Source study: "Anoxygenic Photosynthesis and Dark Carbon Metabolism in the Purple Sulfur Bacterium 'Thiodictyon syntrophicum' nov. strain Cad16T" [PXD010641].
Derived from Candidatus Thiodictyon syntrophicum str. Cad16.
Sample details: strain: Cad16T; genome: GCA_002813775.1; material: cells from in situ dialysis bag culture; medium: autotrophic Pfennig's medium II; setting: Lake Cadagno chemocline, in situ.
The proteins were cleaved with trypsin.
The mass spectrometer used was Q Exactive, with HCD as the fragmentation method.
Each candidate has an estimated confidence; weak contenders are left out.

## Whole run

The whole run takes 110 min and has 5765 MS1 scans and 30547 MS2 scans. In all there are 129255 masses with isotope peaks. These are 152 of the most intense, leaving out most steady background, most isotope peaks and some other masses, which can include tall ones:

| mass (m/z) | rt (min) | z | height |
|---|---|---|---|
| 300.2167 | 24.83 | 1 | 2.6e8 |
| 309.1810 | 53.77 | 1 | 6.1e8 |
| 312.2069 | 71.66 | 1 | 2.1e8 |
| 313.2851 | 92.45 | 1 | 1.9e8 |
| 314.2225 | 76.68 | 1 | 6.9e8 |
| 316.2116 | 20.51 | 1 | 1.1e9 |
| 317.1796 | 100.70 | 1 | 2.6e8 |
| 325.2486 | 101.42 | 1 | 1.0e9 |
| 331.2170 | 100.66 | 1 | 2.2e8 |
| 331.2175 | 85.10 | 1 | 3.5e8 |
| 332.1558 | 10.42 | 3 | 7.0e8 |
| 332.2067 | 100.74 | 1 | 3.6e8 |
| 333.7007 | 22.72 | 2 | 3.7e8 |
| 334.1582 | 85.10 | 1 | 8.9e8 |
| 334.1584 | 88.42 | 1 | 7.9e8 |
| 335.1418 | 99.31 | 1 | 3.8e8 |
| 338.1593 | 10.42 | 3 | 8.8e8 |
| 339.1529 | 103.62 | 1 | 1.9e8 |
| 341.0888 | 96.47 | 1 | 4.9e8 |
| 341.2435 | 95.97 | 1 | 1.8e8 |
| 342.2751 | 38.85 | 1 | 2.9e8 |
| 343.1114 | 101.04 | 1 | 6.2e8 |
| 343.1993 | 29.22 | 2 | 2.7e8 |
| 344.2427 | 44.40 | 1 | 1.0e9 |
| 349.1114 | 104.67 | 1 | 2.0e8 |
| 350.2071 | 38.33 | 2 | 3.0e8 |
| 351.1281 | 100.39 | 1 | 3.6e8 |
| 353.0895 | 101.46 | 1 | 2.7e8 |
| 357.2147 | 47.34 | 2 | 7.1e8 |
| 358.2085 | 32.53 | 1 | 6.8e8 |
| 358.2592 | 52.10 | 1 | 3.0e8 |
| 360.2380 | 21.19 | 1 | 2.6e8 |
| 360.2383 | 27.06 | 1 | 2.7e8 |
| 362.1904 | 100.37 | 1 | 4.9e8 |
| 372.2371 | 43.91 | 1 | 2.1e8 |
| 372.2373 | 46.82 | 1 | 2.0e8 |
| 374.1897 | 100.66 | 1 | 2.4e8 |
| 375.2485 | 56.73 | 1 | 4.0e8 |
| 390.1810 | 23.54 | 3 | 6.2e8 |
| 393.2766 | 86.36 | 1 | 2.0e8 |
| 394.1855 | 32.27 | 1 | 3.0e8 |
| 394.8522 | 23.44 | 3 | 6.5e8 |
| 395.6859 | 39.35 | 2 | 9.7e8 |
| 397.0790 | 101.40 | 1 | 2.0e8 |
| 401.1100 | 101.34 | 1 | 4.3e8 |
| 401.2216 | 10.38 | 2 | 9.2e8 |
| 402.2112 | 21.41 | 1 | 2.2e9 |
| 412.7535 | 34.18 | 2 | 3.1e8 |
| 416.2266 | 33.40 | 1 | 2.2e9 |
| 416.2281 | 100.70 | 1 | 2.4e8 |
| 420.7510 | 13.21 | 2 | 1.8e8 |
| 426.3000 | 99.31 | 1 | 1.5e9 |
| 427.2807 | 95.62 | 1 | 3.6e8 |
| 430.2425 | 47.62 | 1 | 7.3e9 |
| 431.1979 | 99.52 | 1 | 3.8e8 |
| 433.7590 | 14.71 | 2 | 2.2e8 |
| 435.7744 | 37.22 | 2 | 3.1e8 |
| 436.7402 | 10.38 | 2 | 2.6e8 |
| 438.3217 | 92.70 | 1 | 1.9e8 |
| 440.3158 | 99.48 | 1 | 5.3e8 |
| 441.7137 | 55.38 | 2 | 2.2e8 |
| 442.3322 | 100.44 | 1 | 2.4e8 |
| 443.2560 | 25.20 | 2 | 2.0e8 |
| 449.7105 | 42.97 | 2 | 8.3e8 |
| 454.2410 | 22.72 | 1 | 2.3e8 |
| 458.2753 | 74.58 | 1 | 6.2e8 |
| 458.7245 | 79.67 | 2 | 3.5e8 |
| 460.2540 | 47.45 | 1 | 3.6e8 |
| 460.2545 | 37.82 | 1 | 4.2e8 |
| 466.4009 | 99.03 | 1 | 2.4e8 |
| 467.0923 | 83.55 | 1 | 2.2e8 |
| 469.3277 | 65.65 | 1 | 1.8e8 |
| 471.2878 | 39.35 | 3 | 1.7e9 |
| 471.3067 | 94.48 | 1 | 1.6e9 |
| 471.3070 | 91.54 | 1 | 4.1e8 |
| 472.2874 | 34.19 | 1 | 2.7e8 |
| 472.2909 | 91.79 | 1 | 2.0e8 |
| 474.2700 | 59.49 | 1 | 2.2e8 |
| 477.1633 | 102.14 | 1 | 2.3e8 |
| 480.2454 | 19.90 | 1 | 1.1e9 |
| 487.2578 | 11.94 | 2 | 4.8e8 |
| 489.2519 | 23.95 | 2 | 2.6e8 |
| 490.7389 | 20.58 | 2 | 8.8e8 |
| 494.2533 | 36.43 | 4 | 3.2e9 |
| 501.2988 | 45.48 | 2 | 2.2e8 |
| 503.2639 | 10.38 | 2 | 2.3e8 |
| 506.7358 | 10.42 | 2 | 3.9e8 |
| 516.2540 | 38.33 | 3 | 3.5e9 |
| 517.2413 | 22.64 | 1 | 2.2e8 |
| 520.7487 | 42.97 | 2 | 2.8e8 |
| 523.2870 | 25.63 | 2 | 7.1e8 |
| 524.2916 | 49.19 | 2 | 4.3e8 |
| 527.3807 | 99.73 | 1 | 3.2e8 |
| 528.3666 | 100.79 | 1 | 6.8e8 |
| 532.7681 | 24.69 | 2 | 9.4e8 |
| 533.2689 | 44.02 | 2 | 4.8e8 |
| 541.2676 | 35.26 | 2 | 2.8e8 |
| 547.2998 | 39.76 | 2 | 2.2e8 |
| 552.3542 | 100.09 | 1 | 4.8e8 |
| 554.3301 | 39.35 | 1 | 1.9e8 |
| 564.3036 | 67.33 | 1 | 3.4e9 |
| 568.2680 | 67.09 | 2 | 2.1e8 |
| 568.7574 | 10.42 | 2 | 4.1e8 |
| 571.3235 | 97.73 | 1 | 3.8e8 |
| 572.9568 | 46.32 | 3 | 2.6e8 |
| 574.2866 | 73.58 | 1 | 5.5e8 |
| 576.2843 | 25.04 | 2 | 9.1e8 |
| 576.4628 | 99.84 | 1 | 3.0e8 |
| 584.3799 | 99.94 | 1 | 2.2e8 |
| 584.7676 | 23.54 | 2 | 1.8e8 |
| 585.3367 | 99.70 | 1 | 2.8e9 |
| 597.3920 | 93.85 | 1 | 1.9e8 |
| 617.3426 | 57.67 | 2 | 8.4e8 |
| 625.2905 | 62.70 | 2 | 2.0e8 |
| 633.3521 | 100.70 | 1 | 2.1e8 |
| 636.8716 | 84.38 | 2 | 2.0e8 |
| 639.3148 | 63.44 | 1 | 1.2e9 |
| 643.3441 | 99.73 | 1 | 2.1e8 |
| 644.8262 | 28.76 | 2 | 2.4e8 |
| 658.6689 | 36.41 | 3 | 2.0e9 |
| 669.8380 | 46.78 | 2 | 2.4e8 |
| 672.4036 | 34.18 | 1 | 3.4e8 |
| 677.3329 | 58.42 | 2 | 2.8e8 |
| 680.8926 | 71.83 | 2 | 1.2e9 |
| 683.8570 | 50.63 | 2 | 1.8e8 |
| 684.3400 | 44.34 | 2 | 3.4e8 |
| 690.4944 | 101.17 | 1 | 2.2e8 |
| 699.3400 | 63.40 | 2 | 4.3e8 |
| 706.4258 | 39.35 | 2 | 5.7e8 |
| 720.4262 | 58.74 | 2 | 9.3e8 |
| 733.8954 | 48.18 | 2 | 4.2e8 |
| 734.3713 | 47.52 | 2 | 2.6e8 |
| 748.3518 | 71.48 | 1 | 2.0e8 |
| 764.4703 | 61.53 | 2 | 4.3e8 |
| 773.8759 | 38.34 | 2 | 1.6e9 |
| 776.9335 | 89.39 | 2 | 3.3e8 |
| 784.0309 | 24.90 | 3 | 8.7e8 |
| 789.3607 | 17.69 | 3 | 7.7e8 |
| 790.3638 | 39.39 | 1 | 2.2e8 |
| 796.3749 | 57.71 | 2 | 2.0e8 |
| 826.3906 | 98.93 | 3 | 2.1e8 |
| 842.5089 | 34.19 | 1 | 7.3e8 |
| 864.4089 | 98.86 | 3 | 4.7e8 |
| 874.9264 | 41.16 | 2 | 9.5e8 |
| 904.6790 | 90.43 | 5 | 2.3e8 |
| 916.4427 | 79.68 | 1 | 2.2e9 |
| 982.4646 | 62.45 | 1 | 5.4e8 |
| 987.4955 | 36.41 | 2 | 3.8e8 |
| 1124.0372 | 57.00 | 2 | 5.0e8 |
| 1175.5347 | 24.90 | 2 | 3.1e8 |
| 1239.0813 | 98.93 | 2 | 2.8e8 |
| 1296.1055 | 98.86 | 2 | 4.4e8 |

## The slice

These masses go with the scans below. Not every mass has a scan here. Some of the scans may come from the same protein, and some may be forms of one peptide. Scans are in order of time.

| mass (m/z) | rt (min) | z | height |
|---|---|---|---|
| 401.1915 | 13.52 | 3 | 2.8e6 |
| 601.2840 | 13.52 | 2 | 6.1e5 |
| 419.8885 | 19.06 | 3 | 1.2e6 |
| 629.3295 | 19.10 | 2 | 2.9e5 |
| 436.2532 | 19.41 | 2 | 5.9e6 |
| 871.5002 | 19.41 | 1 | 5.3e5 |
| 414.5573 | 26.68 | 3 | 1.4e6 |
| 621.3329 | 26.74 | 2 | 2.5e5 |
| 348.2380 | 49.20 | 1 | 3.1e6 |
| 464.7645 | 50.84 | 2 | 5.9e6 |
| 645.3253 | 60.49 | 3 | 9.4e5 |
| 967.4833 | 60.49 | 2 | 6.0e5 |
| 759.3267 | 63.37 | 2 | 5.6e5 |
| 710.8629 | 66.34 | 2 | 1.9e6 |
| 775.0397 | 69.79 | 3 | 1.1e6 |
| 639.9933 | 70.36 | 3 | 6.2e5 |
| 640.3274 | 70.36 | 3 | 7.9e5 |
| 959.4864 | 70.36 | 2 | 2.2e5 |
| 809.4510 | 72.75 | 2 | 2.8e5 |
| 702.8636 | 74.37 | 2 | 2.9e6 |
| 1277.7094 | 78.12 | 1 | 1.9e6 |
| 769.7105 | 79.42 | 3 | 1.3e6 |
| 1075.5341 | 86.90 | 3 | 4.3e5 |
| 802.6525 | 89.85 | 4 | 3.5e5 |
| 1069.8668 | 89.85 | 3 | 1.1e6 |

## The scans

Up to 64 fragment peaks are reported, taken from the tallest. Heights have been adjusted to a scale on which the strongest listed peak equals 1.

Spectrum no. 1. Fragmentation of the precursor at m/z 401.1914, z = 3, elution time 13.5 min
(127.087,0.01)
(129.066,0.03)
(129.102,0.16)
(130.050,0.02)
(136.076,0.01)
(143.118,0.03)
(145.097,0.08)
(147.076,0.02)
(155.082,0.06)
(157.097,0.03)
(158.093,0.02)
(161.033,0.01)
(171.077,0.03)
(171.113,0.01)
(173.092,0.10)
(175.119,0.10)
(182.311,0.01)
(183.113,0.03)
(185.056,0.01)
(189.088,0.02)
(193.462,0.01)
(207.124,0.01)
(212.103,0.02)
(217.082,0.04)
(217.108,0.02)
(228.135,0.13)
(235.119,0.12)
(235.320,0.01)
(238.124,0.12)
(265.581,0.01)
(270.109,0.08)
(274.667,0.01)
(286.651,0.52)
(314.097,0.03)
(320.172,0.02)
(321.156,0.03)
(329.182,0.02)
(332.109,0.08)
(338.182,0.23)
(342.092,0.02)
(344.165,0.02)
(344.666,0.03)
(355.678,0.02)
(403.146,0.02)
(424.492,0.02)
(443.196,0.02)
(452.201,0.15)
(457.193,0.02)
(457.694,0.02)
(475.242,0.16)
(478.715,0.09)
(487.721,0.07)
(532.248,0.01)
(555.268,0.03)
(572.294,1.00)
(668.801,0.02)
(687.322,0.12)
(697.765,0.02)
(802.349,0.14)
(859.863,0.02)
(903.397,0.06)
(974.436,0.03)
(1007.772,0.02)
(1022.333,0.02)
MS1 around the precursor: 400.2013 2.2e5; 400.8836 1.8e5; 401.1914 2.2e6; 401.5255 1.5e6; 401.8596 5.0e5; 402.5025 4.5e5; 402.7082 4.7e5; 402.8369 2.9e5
Candidate sequences:
  AGVATDDPHYR, 99%
Source protein: Glycosyl hydrolase family 57 (THSYN_28260, A0A2K8UFX4, Candidatus Thiodictyon)
Marked peaks:
y4	572.294
y4²⁺	286.651
y2	338.182
int. GV-CO	129.102
y3	475.242
y7²⁺	452.201
y6	802.349
b3	228.135
y3²⁺	238.124
int. PH	235.119
y5	687.322
y1	175.119
int. AT	173.092
y8-H2O²⁺	478.715
int. AT-CO	145.097
int. TDD	332.109
y8²⁺	487.721
int. AT-H2O	155.082
y7	903.397
int. TD	217.082
b2	129.066
y4-NH3	555.268
int. GV	157.097
y8	974.436
int. VA-CO	143.118
int. TDD-H2O	314.097
y2-NH3	321.156
int. TD-CO	189.088
y7-H2O²⁺	443.196
y5²⁺	344.165
y1-NH3	158.093
int. GVAT	329.182
y2-H2O	320.172
int. ATDD	403.146
int. PH-CO	207.124
int. VA	171.113
immonium Y	136.076

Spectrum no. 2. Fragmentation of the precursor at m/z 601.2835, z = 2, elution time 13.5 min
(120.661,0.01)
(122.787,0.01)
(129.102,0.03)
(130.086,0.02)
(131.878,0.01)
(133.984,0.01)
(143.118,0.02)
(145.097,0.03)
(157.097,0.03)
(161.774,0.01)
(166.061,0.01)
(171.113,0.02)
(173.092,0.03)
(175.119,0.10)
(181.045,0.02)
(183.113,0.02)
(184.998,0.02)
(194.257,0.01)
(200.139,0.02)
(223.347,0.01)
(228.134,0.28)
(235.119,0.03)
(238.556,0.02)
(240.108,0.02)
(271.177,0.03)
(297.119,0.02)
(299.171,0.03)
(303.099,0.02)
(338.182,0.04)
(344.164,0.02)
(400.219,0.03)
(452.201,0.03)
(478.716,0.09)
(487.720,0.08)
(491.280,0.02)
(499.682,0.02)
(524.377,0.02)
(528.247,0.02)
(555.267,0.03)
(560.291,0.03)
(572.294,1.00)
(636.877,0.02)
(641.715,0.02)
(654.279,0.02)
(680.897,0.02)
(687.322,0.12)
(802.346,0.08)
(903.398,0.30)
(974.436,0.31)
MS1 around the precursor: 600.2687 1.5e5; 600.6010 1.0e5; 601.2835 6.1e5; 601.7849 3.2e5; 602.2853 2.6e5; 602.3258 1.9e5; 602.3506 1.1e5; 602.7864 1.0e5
Same neutral mass as scan 1, at another charge and at about the same time. Recurring here: that scan's y4, y5, y5²⁺, y6, y7, y7²⁺, y8 and y8²⁺.
Candidate sequences:
  AGVATDDPHYR, 99%
Source protein: Glycosyl hydrolase family 57 (THSYN_28260, A0A2K8UFX4, Candidatus Thiodictyon)
Marked peaks:
y4	572.294
y8	974.436
y7	903.398
b3	228.134
y5	687.322
y1	175.119
y8-H2O²⁺	478.716
y6	802.346
y8²⁺	487.720
y2	338.182
y7²⁺	452.201
int. PH	235.119
a4	271.177
y4-NH3	555.267
int. AT-CO	145.097
b4	299.171
int. GV	157.097
int. AT	173.092
int. GV-CO	129.102
b5	400.219
y5²⁺	344.164
y9-H2O²⁺	528.247
int. VA	171.113
a3	200.139
int. VA-CO	143.118

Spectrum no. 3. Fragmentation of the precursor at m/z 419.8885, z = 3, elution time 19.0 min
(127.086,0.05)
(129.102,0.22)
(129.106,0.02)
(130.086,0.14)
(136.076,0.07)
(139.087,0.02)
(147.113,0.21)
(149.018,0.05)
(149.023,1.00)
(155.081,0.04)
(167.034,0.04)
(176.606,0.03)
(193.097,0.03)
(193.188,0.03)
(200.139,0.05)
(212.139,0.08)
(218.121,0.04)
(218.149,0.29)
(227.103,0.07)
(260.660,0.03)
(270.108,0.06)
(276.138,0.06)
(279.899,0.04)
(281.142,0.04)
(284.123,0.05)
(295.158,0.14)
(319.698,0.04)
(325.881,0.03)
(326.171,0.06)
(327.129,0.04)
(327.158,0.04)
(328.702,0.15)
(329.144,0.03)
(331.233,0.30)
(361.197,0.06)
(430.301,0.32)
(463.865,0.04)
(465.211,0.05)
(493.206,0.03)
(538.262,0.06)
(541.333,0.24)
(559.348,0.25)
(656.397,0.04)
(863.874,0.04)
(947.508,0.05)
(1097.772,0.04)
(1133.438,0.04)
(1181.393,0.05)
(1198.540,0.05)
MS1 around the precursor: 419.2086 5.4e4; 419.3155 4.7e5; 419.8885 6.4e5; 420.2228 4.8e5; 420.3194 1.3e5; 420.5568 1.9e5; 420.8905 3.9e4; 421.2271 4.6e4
Candidate sequences:
  M(ox)KPGDGPEVLAK, 99%
Source protein: Glycosyl hydrolase family 57 (THSYN_28260, A0A2K8UFX4, Candidatus Thiodictyon)
Marked peaks:
y4	430.301
y3	331.233
y2	218.149
y5	559.348
y5-H2O	541.333
y1-H2O	129.102
y1	147.113
y6²⁺	328.702
y1-NH3	130.086
b2-CH4SO	212.139
int. PE	227.103
b2	276.138
b6-CH4SO	538.262
int. PEV	326.171
int. PGD	270.108
y2-H2O	200.139
int. PG-CO	127.086
int. GPE	284.123
int. PGDG	327.129
y6	656.397
y6-H2O²⁺	319.698
int. PG	155.081

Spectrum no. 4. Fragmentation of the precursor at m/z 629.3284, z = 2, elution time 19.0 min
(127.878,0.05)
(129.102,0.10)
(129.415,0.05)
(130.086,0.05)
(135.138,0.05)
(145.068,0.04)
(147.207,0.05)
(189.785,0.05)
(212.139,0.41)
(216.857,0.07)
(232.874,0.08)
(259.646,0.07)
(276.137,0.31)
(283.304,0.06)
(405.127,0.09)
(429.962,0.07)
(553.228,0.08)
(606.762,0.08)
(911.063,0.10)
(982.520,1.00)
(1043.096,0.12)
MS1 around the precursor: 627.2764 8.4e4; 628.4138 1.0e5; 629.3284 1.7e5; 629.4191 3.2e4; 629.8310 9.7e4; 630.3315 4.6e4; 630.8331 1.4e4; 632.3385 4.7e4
Candidate sequences:
  M(ox)KPGDGPEVLAK, 60%
  something else, 40%
Source protein: Glycosyl hydrolase family 57 (THSYN_28260, A0A2K8UFX4, Candidatus Thiodictyon), if the peptide is right
Marked peaks:
y10	982.520
b2-CH4SO	212.139
b2	276.137
y1-H2O	129.102
int. PGDGPE	553.228
y1-NH3	130.086

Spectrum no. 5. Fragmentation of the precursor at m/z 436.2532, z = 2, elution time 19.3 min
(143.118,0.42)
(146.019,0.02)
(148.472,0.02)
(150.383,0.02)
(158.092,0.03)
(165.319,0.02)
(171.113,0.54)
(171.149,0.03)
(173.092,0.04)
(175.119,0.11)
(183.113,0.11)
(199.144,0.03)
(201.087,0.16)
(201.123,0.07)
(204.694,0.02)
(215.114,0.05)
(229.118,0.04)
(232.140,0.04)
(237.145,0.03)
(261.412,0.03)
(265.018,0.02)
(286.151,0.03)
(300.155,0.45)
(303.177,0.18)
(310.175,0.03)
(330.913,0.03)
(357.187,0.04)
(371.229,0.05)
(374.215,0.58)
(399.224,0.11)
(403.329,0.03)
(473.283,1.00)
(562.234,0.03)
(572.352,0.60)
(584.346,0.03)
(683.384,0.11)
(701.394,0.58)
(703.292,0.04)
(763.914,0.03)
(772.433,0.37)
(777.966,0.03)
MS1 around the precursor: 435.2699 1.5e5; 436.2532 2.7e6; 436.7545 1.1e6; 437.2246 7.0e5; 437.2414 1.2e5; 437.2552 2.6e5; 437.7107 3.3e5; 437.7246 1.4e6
Candidate sequences:
  VAEVVAAGR, 99%
Source protein: Glycosyl hydrolase family 57 (THSYN_28260, A0A2K8UFX4, Candidatus Thiodictyon)
Marked peaks:
y5	473.283
y6	572.352
y7	701.394
y4	374.215
b2	171.113
b3	300.155
a2	143.118
y8	772.433
y3	303.177
int. AE	201.087
b4	399.224
y1	175.119
y7-H2O	683.384
int. EV-CO	201.123
y2-NH3	215.114
a4	371.229
y4-NH3	357.187
y2	232.140
int. AE-CO	173.092
int. EV	229.118
int. VV	199.144
y5²⁺	237.145
y1-NH3	158.092
int. VV-CO	171.149
y3-NH3	286.151

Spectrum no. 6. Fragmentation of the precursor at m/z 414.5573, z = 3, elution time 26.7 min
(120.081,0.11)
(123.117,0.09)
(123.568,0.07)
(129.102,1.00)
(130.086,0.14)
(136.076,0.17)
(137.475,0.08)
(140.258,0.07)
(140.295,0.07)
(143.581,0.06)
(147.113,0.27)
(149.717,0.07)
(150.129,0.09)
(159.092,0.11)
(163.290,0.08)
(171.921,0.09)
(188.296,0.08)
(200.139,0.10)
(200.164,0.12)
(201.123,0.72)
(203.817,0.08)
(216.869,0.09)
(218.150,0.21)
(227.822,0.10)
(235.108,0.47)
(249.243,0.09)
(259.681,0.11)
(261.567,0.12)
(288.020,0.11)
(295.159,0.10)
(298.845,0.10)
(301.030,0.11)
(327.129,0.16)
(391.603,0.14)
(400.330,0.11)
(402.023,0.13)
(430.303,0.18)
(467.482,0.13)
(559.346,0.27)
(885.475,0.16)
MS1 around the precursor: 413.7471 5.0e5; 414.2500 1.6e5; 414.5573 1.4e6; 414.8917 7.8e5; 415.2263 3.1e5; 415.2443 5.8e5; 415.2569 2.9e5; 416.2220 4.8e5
Compared with scan 3, this peptide measures about 15.99 Da lighter. Shared peaks include that scan's y1, y2, y4 and y5.
Candidate sequences:
  MKPGDGPEVLAK, 90%
Source protein: Glycosyl hydrolase family 57 (THSYN_28260, A0A2K8UFX4, Candidatus Thiodictyon)
Marked peaks:
y1-H2O	129.102
y2-NH3	201.123
y5	559.346
y1	147.113
y2	218.150
y4	430.303
int. PGDG	327.129
y9	885.475
y1-NH3	130.086
y2-H2O	200.139

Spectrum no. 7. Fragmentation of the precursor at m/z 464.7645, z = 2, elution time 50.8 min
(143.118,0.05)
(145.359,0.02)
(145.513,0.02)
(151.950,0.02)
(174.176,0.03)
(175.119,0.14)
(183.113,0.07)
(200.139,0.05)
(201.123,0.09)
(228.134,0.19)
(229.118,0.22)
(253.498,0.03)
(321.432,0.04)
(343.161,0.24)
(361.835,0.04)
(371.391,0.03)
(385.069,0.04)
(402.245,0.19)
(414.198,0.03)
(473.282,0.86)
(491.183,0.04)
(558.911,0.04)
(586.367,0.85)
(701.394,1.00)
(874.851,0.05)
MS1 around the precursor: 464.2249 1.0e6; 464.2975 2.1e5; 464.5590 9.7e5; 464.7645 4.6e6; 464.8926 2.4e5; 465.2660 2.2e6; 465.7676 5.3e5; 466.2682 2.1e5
Candidate sequences:
  GGLDLANIR, 99%
Source protein: Glycosyl hydrolase family 57 (THSYN_28260, A0A2K8UFX4, Candidatus Thiodictyon)
Marked peaks:
y6	701.394
y4	473.282
y5	586.367
b4	343.161
int. LD	229.118
y3	402.245
b3	228.134
y1	175.119
int. LD-CO	201.123
a3	200.139
int. DLAN	414.198

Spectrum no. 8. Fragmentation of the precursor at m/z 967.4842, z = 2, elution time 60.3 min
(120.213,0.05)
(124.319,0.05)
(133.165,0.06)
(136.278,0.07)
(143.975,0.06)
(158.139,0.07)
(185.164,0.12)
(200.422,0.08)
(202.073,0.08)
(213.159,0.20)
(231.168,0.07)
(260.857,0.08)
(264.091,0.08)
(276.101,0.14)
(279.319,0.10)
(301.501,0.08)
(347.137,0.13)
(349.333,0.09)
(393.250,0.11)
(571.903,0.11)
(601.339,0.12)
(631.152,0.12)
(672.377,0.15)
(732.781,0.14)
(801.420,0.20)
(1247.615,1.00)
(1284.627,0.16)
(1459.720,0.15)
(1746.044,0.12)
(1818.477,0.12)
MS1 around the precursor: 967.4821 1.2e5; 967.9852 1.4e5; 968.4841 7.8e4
Candidate sequences:
  LVAQM(ox)QPWYEAQGLQR, 90%
Source protein: Glycosyl hydrolase family 57 (THSYN_28260, A0A2K8UFX4, Candidatus Thiodictyon)
Marked peaks:
y10	1247.615
y7	801.420
b2	213.159
y6	672.377
int. QM(ox)	276.101
int. AQM(ox)	347.137
y5	601.339
a2	185.164

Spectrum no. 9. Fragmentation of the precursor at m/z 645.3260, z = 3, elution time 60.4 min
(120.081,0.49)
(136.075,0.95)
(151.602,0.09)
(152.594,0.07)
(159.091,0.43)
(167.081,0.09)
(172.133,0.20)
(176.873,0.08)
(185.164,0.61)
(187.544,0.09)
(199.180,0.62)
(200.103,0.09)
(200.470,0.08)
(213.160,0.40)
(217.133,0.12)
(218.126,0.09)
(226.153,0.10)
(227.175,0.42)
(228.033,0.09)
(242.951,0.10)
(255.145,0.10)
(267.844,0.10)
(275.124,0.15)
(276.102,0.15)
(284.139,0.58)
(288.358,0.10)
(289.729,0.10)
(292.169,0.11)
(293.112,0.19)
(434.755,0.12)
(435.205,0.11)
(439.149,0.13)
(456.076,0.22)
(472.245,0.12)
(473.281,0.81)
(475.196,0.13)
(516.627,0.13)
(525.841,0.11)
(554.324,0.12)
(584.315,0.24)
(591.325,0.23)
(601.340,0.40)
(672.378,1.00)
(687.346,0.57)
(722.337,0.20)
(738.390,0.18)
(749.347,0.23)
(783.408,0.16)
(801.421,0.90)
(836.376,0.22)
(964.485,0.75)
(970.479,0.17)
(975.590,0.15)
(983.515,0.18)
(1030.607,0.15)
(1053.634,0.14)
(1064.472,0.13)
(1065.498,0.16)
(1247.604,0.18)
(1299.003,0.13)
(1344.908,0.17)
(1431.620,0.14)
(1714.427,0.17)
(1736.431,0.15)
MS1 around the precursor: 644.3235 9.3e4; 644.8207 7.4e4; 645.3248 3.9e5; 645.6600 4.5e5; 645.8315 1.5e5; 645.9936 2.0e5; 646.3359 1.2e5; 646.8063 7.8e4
Same neutral mass as scan 8, in a different charge state and at about the same time. The peaks in common include that scan's b2, y5, y6, y7 and y10.
Candidate sequences:
  LVAQM(ox)QPWYEAQGLQR, 90%
Source protein: Glycosyl hydrolase family 57 (THSYN_28260, A0A2K8UFX4, Candidatus Thiodictyon)
Marked peaks:
y6	672.378
immonium Y	136.075
y7	801.421
y4	473.281
y8	964.485
a2	185.164
int. PW	284.139
b6	687.346
immonium W	159.091
y5	601.340
b2	213.160
y5-NH3	584.315
int. YE	293.112
y10	1247.604
b8	970.479
y7-H2O	783.408
int. QM(ox)	276.102
int. AQM(ox)Q	475.196
int. AQ	200.103

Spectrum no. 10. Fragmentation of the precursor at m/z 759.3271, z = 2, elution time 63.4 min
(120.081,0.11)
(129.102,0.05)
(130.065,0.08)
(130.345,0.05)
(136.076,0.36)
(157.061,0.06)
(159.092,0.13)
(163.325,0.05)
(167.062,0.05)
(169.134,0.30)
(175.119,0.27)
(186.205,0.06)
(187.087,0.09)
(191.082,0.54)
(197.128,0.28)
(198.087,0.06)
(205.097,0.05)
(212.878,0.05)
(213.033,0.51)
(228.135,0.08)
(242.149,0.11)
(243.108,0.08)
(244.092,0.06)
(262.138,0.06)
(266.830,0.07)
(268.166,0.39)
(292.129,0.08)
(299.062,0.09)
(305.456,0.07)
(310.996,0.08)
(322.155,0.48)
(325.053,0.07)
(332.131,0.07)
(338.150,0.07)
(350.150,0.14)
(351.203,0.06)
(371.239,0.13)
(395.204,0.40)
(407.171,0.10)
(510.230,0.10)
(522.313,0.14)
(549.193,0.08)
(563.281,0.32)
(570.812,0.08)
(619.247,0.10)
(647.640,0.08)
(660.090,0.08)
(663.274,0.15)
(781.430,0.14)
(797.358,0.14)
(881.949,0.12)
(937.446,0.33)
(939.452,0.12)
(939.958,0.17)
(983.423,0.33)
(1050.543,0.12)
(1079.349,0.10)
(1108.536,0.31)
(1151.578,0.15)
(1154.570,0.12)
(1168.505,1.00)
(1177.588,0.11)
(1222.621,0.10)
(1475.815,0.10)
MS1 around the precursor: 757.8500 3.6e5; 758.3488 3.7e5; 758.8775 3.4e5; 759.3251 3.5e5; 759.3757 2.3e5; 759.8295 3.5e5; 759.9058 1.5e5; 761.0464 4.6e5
Candidate sequences:
  YWGQGEWTDYGR, 99%
Source protein: Glycosyl hydrolase family 57 (THSYN_28260, A0A2K8UFX4, Candidatus Thiodictyon)
Marked peaks:
y10	1168.505
a2	322.155
y3	395.204
immonium Y	136.076
y8	983.423
y1	175.119
y6	797.358
b2	350.150
immonium W	159.092
y4	510.230
b3	407.171
int. GQG	243.108
Probable second peptide in the scan: VPVATIGAVM(ox)PGDFK/2 at m/z 759.41, with b2 197.128, y5 563.281, y9 937.446, y11 1151.578, y12 1222.621

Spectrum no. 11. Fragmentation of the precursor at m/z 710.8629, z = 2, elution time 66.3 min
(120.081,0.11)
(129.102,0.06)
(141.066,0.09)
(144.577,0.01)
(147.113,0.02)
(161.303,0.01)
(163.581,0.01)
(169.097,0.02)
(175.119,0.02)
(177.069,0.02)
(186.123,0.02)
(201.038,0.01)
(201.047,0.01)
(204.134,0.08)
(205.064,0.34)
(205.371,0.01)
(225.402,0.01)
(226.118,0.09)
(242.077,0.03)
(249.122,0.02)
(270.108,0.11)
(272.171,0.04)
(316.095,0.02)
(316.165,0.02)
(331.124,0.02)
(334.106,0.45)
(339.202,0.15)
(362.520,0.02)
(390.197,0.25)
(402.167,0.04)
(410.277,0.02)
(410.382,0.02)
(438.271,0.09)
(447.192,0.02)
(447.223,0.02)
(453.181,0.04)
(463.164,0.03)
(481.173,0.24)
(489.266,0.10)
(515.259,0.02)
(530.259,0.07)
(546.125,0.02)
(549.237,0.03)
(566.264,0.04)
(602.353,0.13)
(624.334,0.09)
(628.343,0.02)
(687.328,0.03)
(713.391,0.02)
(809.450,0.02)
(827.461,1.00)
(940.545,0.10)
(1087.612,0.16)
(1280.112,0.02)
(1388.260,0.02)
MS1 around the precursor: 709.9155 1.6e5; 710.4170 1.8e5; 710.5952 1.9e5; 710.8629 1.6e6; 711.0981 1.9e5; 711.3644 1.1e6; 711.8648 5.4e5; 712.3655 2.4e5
Candidate sequences:
  M(ox)GEFIPQLVGEGK, 99%
Source protein: Glycosyl hydrolase family 57 (THSYN_28260, A0A2K8UFX4, Candidatus Thiodictyon)
Marked peaks:
y8	827.461
b3	334.106
b2	205.064
y4	390.197
b4	481.173
y10	1087.612
int. IPQ	339.202
y6	602.353
b3-CH4SO	270.108
immonium F	120.081
y5	489.266
y9	940.545
int. PQ	226.118
int. PQLV	438.271
int. PQLVGE	624.334
b2-CH4SO	141.066
y2	204.134
b5-CH4SO	530.259
y1-H2O	129.102
a4	453.181
b4-H2O	463.164
y12-H2O²⁺	628.343
y1	147.113
b3-H2O	316.095
y8-H2O	809.450
int. GEFI	447.223
a2	177.069
y2-H2O	186.123

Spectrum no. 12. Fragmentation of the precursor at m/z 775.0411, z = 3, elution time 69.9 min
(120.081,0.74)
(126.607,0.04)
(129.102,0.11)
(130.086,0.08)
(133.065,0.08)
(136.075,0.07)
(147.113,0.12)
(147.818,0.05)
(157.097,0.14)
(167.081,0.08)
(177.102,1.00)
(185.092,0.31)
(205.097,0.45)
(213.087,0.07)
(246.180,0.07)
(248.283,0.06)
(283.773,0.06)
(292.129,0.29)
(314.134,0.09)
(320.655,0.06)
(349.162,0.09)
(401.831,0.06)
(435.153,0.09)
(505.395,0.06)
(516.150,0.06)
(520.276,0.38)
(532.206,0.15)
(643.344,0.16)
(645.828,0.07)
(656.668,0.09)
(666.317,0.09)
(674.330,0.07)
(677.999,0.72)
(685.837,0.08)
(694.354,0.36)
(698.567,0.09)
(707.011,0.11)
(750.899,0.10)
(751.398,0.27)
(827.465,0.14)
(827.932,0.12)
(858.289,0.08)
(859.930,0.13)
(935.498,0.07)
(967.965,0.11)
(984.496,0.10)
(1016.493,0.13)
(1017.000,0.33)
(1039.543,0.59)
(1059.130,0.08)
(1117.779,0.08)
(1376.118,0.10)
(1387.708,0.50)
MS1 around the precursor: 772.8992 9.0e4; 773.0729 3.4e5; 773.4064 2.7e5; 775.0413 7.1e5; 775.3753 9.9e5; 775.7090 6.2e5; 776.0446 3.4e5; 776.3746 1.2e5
Candidate sequences:
  GFSPSEM(ox)ALPNHPDLAYSFVK, 99%
Source protein: Glycosyl hydrolase family 57 (THSYN_28260, A0A2K8UFX4, Candidatus Thiodictyon)
Marked peaks:
a2	177.102
immonium F	120.081
y18³⁺	677.999
y9	1039.543
y12	1387.708
b2	205.097
y9²⁺	520.276
y12²⁺	694.354
int. SP	185.092
b3	292.129
y5	643.344
int. PSEM(ox)A	532.206
y7	827.465
int. SP-CO	157.097
y18²⁺	1016.493
y15²⁺	859.930
y1	147.113
y15-CH4SO²⁺	827.932
y17²⁺	967.965
y1-H2O	129.102
y19³⁺	707.011
y13²⁺	750.899
y18-CH4SO²⁺	984.496
int. SEM(ox)A	435.153
int. PSE	314.134
int. PNH	349.162
int. SP-H2O	167.081
y1-NH3	130.086
y12-NH3²⁺	685.837
int. PD	213.087
immonium Y	136.075
y11²⁺	645.828
y2	246.180

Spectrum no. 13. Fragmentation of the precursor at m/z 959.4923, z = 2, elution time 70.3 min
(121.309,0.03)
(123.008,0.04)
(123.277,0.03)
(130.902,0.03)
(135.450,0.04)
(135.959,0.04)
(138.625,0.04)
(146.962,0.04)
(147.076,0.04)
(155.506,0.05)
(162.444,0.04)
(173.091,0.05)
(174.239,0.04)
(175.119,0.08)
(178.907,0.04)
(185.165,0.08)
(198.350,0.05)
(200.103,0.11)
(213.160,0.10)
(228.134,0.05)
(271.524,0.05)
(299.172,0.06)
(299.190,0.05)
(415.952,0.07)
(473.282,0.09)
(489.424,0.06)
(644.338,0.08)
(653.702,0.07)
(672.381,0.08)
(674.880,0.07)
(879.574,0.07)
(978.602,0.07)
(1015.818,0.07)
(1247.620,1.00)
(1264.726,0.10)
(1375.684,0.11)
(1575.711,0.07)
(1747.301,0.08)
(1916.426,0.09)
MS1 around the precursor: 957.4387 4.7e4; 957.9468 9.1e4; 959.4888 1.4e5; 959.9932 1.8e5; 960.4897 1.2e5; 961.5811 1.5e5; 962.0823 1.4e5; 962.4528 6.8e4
Relative to scan 8, this peptide measures about 15.98 Da lighter. The peaks in common include scan 8's b2, y6 and y10.
Candidate sequences:
  LVAQMQPWYEAQGLQR, 90%
Source protein: Glycosyl hydrolase family 57 (THSYN_28260, A0A2K8UFX4, Candidatus Thiodictyon)
Marked peaks:
y10	1247.620
int. AQ	200.103
y11	1375.684
b2	213.160
y4	473.282
a2	185.165
y6	672.381
y1	175.119
int. VAQ	299.172

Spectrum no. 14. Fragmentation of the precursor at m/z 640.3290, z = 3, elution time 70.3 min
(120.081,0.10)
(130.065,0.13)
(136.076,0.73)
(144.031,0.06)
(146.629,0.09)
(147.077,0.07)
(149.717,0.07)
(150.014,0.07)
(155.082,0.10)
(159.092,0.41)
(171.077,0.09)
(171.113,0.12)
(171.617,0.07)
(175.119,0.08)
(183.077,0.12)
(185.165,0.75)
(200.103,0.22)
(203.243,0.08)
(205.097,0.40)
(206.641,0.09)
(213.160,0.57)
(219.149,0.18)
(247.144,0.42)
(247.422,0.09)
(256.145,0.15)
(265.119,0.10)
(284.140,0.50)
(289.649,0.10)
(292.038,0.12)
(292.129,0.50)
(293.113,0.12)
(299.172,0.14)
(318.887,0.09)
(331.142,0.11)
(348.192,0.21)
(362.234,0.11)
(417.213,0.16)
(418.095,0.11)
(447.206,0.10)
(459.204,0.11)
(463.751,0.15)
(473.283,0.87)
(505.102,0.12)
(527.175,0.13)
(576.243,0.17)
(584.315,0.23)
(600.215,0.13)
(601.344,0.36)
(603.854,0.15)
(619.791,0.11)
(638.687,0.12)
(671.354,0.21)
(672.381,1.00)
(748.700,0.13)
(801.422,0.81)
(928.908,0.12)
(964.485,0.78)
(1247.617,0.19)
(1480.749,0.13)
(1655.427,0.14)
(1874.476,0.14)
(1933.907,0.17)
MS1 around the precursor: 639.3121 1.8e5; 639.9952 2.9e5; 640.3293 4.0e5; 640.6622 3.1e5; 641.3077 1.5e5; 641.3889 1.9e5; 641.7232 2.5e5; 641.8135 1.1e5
Candidate sequences:
  LVAQMQPWYEAQGLQR with an M+1 precursor, 99%
Source protein: Glycosyl hydrolase family 57 (THSYN_28260, A0A2K8UFX4, Candidatus Thiodictyon)
Marked peaks:
y6	672.381
y4	473.283
y7	801.422
y8	964.485
a2	185.165
immonium Y	136.076
b2	213.160
int. PW	284.140
immonium W	159.092
y5	601.344
y5-NH3	584.315
int. AQ	200.103
b6	671.354
y10	1247.617
int. PWYE	576.243
int. PW-CO	256.145
int. VAQ	299.172
int. VA	171.113
int. YE	293.113
int. AQMQ	459.204
int. AQM	331.142
int. PWY	447.206
int. YE-CO	265.119
y1	175.119

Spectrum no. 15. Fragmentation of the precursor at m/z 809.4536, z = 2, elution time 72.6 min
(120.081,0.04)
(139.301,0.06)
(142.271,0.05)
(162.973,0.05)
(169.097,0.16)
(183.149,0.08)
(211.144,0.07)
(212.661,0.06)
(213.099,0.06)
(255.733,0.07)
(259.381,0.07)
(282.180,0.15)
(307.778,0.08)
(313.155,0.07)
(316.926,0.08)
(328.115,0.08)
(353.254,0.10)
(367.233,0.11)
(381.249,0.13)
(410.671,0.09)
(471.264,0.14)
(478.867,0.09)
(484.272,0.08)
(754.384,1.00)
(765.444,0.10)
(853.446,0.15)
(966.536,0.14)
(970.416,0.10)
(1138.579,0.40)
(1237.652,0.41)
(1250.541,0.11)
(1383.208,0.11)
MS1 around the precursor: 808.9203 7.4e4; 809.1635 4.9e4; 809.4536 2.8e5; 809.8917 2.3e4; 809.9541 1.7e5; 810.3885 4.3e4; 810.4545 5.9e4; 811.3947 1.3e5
Candidate sequences:
  LPAVVGDLVPGEPAQR, 99%
Source protein: Zinc metalloprotease (THSYN_21855, A0A2K8UCJ8, Candidatus Thiodictyon)
Marked peaks:
y7	754.384
y12	1237.652
y11	1138.579
int. PA	169.097
y8	853.446
b3	282.180
y9	966.536
y4	471.264
b4	381.249
int. PAVV	367.233
b8	765.444
a4	353.254
a2	183.149
b2	211.144

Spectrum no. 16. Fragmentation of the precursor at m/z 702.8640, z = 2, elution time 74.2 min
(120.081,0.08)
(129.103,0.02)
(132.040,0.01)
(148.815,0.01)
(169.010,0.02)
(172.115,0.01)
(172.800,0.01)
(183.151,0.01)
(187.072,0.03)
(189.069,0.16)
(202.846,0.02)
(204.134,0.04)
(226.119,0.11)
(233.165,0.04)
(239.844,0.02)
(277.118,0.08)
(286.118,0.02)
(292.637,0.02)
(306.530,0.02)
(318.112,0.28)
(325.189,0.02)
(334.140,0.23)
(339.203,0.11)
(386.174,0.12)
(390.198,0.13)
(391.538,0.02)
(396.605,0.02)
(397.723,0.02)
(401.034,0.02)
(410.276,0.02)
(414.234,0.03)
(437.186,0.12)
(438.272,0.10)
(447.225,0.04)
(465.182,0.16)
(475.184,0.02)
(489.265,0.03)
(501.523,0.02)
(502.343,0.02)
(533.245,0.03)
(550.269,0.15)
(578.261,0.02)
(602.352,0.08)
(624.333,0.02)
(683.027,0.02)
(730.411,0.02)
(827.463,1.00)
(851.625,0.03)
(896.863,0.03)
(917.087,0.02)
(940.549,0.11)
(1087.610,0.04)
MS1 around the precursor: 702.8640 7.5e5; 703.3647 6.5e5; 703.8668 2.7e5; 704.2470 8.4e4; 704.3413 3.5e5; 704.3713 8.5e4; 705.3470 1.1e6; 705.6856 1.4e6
Relative to scan 11, the neutral mass is about 16.00 Da lighter. Recurring here: that scan's y2, y4, y5, y6, y8, y9 and y10. Moved by the same mass: that scan's b2 to 189.069, b3 to 318.112, b4 to 465.182.
Candidate sequences:
  MGEFIPQLVGEGK, 99%
Source protein: Glycosyl hydrolase family 57 (THSYN_28260, A0A2K8UFX4, Candidatus Thiodictyon)
Marked peaks:
y8	827.463
b3	318.112
int. GEF	334.140
b4	465.182
b2	189.069
a5	550.269
y4	390.198
a4	437.186
int. PQ	226.119
int. IPQ	339.203
y9	940.549
int. PQLV	438.272
int. EF	277.118
immonium F	120.081
y6	602.352
y2	204.134
int. GEFI	447.225
y10	1087.610
int. GE	187.072
y5	489.265
y8²⁺	414.234
y7	730.411
int. PQLVGE	624.333
b5	578.261
y1-H2O	129.103

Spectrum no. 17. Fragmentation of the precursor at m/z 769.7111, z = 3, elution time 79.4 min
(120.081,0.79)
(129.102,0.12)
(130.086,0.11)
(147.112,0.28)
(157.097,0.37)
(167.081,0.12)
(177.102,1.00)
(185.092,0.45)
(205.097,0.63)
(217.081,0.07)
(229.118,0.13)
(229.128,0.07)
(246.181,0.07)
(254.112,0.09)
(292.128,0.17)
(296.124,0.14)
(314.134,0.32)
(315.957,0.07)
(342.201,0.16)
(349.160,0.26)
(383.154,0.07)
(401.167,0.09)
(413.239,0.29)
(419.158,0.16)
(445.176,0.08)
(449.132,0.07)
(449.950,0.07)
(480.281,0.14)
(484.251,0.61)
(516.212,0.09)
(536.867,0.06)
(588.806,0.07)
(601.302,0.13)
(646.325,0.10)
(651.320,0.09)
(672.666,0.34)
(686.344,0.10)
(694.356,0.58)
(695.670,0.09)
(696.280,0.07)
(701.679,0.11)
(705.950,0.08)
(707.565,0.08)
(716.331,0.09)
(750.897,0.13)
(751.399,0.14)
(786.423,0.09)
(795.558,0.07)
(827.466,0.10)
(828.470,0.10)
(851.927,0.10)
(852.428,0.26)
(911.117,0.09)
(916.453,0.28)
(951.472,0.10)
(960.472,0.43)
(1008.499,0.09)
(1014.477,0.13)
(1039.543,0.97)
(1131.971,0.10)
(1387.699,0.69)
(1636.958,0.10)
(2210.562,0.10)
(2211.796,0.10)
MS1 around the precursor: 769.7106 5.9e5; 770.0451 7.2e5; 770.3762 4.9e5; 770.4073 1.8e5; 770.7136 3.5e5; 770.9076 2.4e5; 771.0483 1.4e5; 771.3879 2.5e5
Against scan 12, this peptide measures about 15.99 Da lighter. Recurring here: that scan's b3, y1, y2, y7, y9, y12, y12²⁺ and y13²⁺. Shifted by that mass, divided by the ion's charge: scan 12's y15²⁺ to 851.927, y18²⁺ to 1008.499, y18³⁺ to 672.666, y19³⁺ to 701.679.
Candidate sequences:
  GFSPSEMALPNHPDLAYSFVK, 99%
Source protein: Glycosyl hydrolase family 57 (THSYN_28260, A0A2K8UFX4, Candidatus Thiodictyon)
Marked peaks:
a2	177.102
y9	1039.543
immonium F	120.081
y12	1387.699
b2	205.097
y12²⁺	694.356
int. SP	185.092
int. SP-CO	157.097
y18³⁺	672.666
int. PSE	314.134
y16²⁺	916.453
y1	147.112
int. PNH	349.160
b3	292.128
int. SEMA	419.158
y13²⁺ M+1	751.399
y4	480.281
int. PSE-H2O	296.124
int. DL	229.118
y13²⁺	750.897
y1-H2O	129.102
int. SP-H2O	167.081
y19³⁺	701.679
y1-NH3	130.086
y7 M+1	828.470
y7	827.466
y15²⁺	851.927
int. PSEMA	516.212
y18²⁺	1008.499
int. SPSE	401.167
y14²⁺	786.423
int. PSEM	445.176
y10²⁺	588.806
y2	246.181
int. SE	217.081

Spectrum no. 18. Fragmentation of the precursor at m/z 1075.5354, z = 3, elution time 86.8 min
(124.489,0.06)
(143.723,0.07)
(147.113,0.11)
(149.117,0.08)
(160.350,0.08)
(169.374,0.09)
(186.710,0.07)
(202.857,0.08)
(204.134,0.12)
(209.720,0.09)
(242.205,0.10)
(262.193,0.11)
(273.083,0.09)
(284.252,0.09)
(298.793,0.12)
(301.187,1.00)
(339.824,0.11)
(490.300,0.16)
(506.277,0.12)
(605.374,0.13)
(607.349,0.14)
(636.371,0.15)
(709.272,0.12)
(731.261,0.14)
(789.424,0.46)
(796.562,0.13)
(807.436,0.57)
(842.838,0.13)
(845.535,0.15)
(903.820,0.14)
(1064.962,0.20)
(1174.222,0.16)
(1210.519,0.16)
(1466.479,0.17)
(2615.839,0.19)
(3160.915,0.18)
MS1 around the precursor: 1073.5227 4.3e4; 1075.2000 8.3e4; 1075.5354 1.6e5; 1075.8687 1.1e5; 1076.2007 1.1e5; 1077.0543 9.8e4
Candidate sequences:
  VELAGHSIPPLVTQIADGENGGVM(ox)MNEFPGK with an M+1 precursor, 30%
  VELAGHSIPPLVTQIADGENGGVMM(ox)NEFPGK with an M+1 precursor, 25%
  something else, 45%
The fragments leave the site open.
Source protein: Glycosyl hydrolase family 57 (THSYN_28260, A0A2K8UFX4, Candidatus Thiodictyon), if the peptide is right
Marked peaks (top candidate):
y3	301.187
b8	807.436
b8-H2O	789.424
int. PPLVTQ	636.371
b12²⁺	607.349
y2	204.134
y1	147.113

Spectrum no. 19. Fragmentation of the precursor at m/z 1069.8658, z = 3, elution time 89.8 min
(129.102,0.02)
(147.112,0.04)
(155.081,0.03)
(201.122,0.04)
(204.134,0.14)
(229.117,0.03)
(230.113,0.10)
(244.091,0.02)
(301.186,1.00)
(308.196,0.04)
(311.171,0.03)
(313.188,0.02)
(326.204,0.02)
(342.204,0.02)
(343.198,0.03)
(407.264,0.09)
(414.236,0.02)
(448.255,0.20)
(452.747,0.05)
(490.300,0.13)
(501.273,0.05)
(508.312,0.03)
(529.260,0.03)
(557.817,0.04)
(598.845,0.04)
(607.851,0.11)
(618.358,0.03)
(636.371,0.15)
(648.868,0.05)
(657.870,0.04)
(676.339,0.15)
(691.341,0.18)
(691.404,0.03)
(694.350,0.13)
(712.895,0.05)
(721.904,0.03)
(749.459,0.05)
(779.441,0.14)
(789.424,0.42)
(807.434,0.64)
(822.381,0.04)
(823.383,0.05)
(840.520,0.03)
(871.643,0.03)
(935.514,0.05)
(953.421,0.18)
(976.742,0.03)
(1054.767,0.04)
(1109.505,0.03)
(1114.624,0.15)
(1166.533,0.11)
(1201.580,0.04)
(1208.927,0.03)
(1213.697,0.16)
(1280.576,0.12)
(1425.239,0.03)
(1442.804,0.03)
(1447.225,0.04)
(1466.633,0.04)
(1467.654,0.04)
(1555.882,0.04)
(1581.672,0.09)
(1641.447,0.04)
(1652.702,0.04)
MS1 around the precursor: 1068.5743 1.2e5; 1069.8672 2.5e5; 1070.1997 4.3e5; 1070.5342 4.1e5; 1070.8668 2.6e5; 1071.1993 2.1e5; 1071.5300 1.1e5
Candidate sequences:
  VELAGHSIPPLVTQIADGENGGVMMNEFPGK, 99%
Source protein: Glycosyl hydrolase family 57 (THSYN_28260, A0A2K8UFX4, Candidatus Thiodictyon)
Marked peaks:
y3	301.186
b8	807.434
b8-H2O	789.424
y4	448.255
y6	691.341
y8	953.421
b12	1213.697
b11	1114.624
int. PPLVTQ	636.371
b7-H2O	676.339
a8	779.441
y2	204.134
b7	694.350
y12	1280.576
y11	1166.533
int. TQ	230.113
y15	1581.672
int. PPLV	407.264
b9²⁺	452.747
b14-H2O²⁺	712.895
b10²⁺	501.273
b13-H2O²⁺	648.868
y16	1652.702
y7	822.381
b11²⁺	557.817
int. IPP	308.196
y1	147.112
b15	1555.882
y14	1466.633
b13²⁺	657.870
a2	201.122
y10	1109.505
b14²⁺	721.904
b14	1442.804
int. PPLVT	508.312
int. PG	155.081
b2	229.117
int. TQI	343.198
int. TQIA	414.236
int. EN	244.091
int. QIA	313.188
b3	342.204
y1-H2O	129.102

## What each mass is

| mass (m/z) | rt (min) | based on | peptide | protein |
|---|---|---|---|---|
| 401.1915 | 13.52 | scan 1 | AGVATDDPHYR | Glycosyl hydrolase family 57 (A0A2K8UFX4) |
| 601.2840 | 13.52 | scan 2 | AGVATDDPHYR | Glycosyl hydrolase family 57 (A0A2K8UFX4) |
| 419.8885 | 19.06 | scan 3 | M(ox)KPGDGPEVLAK | Glycosyl hydrolase family 57 (A0A2K8UFX4) |
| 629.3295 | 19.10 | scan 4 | M(ox)KPGDGPEVLAK (uncertain) | Glycosyl hydrolase family 57 (A0A2K8UFX4), if the peptide is right |
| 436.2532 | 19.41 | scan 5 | VAEVVAAGR | Glycosyl hydrolase family 57 (A0A2K8UFX4) |
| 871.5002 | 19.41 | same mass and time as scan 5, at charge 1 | VAEVVAAGR | Glycosyl hydrolase family 57 (A0A2K8UFX4) |
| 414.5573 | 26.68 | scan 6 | MKPGDGPEVLAK | Glycosyl hydrolase family 57 (A0A2K8UFX4) |
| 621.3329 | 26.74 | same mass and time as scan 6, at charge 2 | MKPGDGPEVLAK | Glycosyl hydrolase family 57 (A0A2K8UFX4) |
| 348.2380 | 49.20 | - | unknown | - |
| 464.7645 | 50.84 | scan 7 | GGLDLANIR | Glycosyl hydrolase family 57 (A0A2K8UFX4) |
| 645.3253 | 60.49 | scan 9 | LVAQM(ox)QPWYEAQGLQR | Glycosyl hydrolase family 57 (A0A2K8UFX4) |
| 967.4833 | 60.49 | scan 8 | LVAQM(ox)QPWYEAQGLQR | Glycosyl hydrolase family 57 (A0A2K8UFX4) |
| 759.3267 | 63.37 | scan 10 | YWGQGEWTDYGR | Glycosyl hydrolase family 57 (A0A2K8UFX4) |
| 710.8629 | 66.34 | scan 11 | M(ox)GEFIPQLVGEGK | Glycosyl hydrolase family 57 (A0A2K8UFX4) |
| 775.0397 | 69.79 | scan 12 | GFSPSEM(ox)ALPNHPDLAYSFVK | Glycosyl hydrolase family 57 (A0A2K8UFX4) |
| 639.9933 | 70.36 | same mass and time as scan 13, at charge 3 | LVAQMQPWYEAQGLQR | Glycosyl hydrolase family 57 (A0A2K8UFX4) |
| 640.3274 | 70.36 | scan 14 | LVAQMQPWYEAQGLQR with an M+1 precursor | Glycosyl hydrolase family 57 (A0A2K8UFX4) |
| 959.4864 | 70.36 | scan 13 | LVAQMQPWYEAQGLQR | Glycosyl hydrolase family 57 (A0A2K8UFX4) |
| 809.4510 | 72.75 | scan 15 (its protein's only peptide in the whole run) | LPAVVGDLVPGEPAQR | Zinc metalloprotease (A0A2K8UCJ8) (rests on one peptide) |
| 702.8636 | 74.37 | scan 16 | MGEFIPQLVGEGK | Glycosyl hydrolase family 57 (A0A2K8UFX4) |
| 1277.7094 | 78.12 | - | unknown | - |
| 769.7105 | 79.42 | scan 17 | GFSPSEMALPNHPDLAYSFVK | Glycosyl hydrolase family 57 (A0A2K8UFX4) |
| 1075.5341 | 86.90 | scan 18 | VELAGHSIPPLVTQIADGENGGVM(ox)MNEFPGK with an M+1 precursor (only a guess) | Glycosyl hydrolase family 57 (A0A2K8UFX4), if the peptide is right |
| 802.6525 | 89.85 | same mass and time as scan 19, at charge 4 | VELAGHSIPPLVTQIADGENGGVMMNEFPGK | Glycosyl hydrolase family 57 (A0A2K8UFX4) |
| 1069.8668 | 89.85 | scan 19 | VELAGHSIPPLVTQIADGENGGVMMNEFPGK | Glycosyl hydrolase family 57 (A0A2K8UFX4) |

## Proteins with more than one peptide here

- Scans 1, 2, 3, 5, 6, 7, 8, 9, 10, 11, 12, 13, 14, 16, 17 and 19: 9 peptides of Glycosyl hydrolase family 57 (THSYN_28260, A0A2K8UFX4, Candidatus Thiodictyon). These scans cover residues 14-22, 31-39, 94-106, 192-212, 272-318, 369-380, 430-440 and 456-467 of its 482 residues. Scans 4 and 18 may belong here too.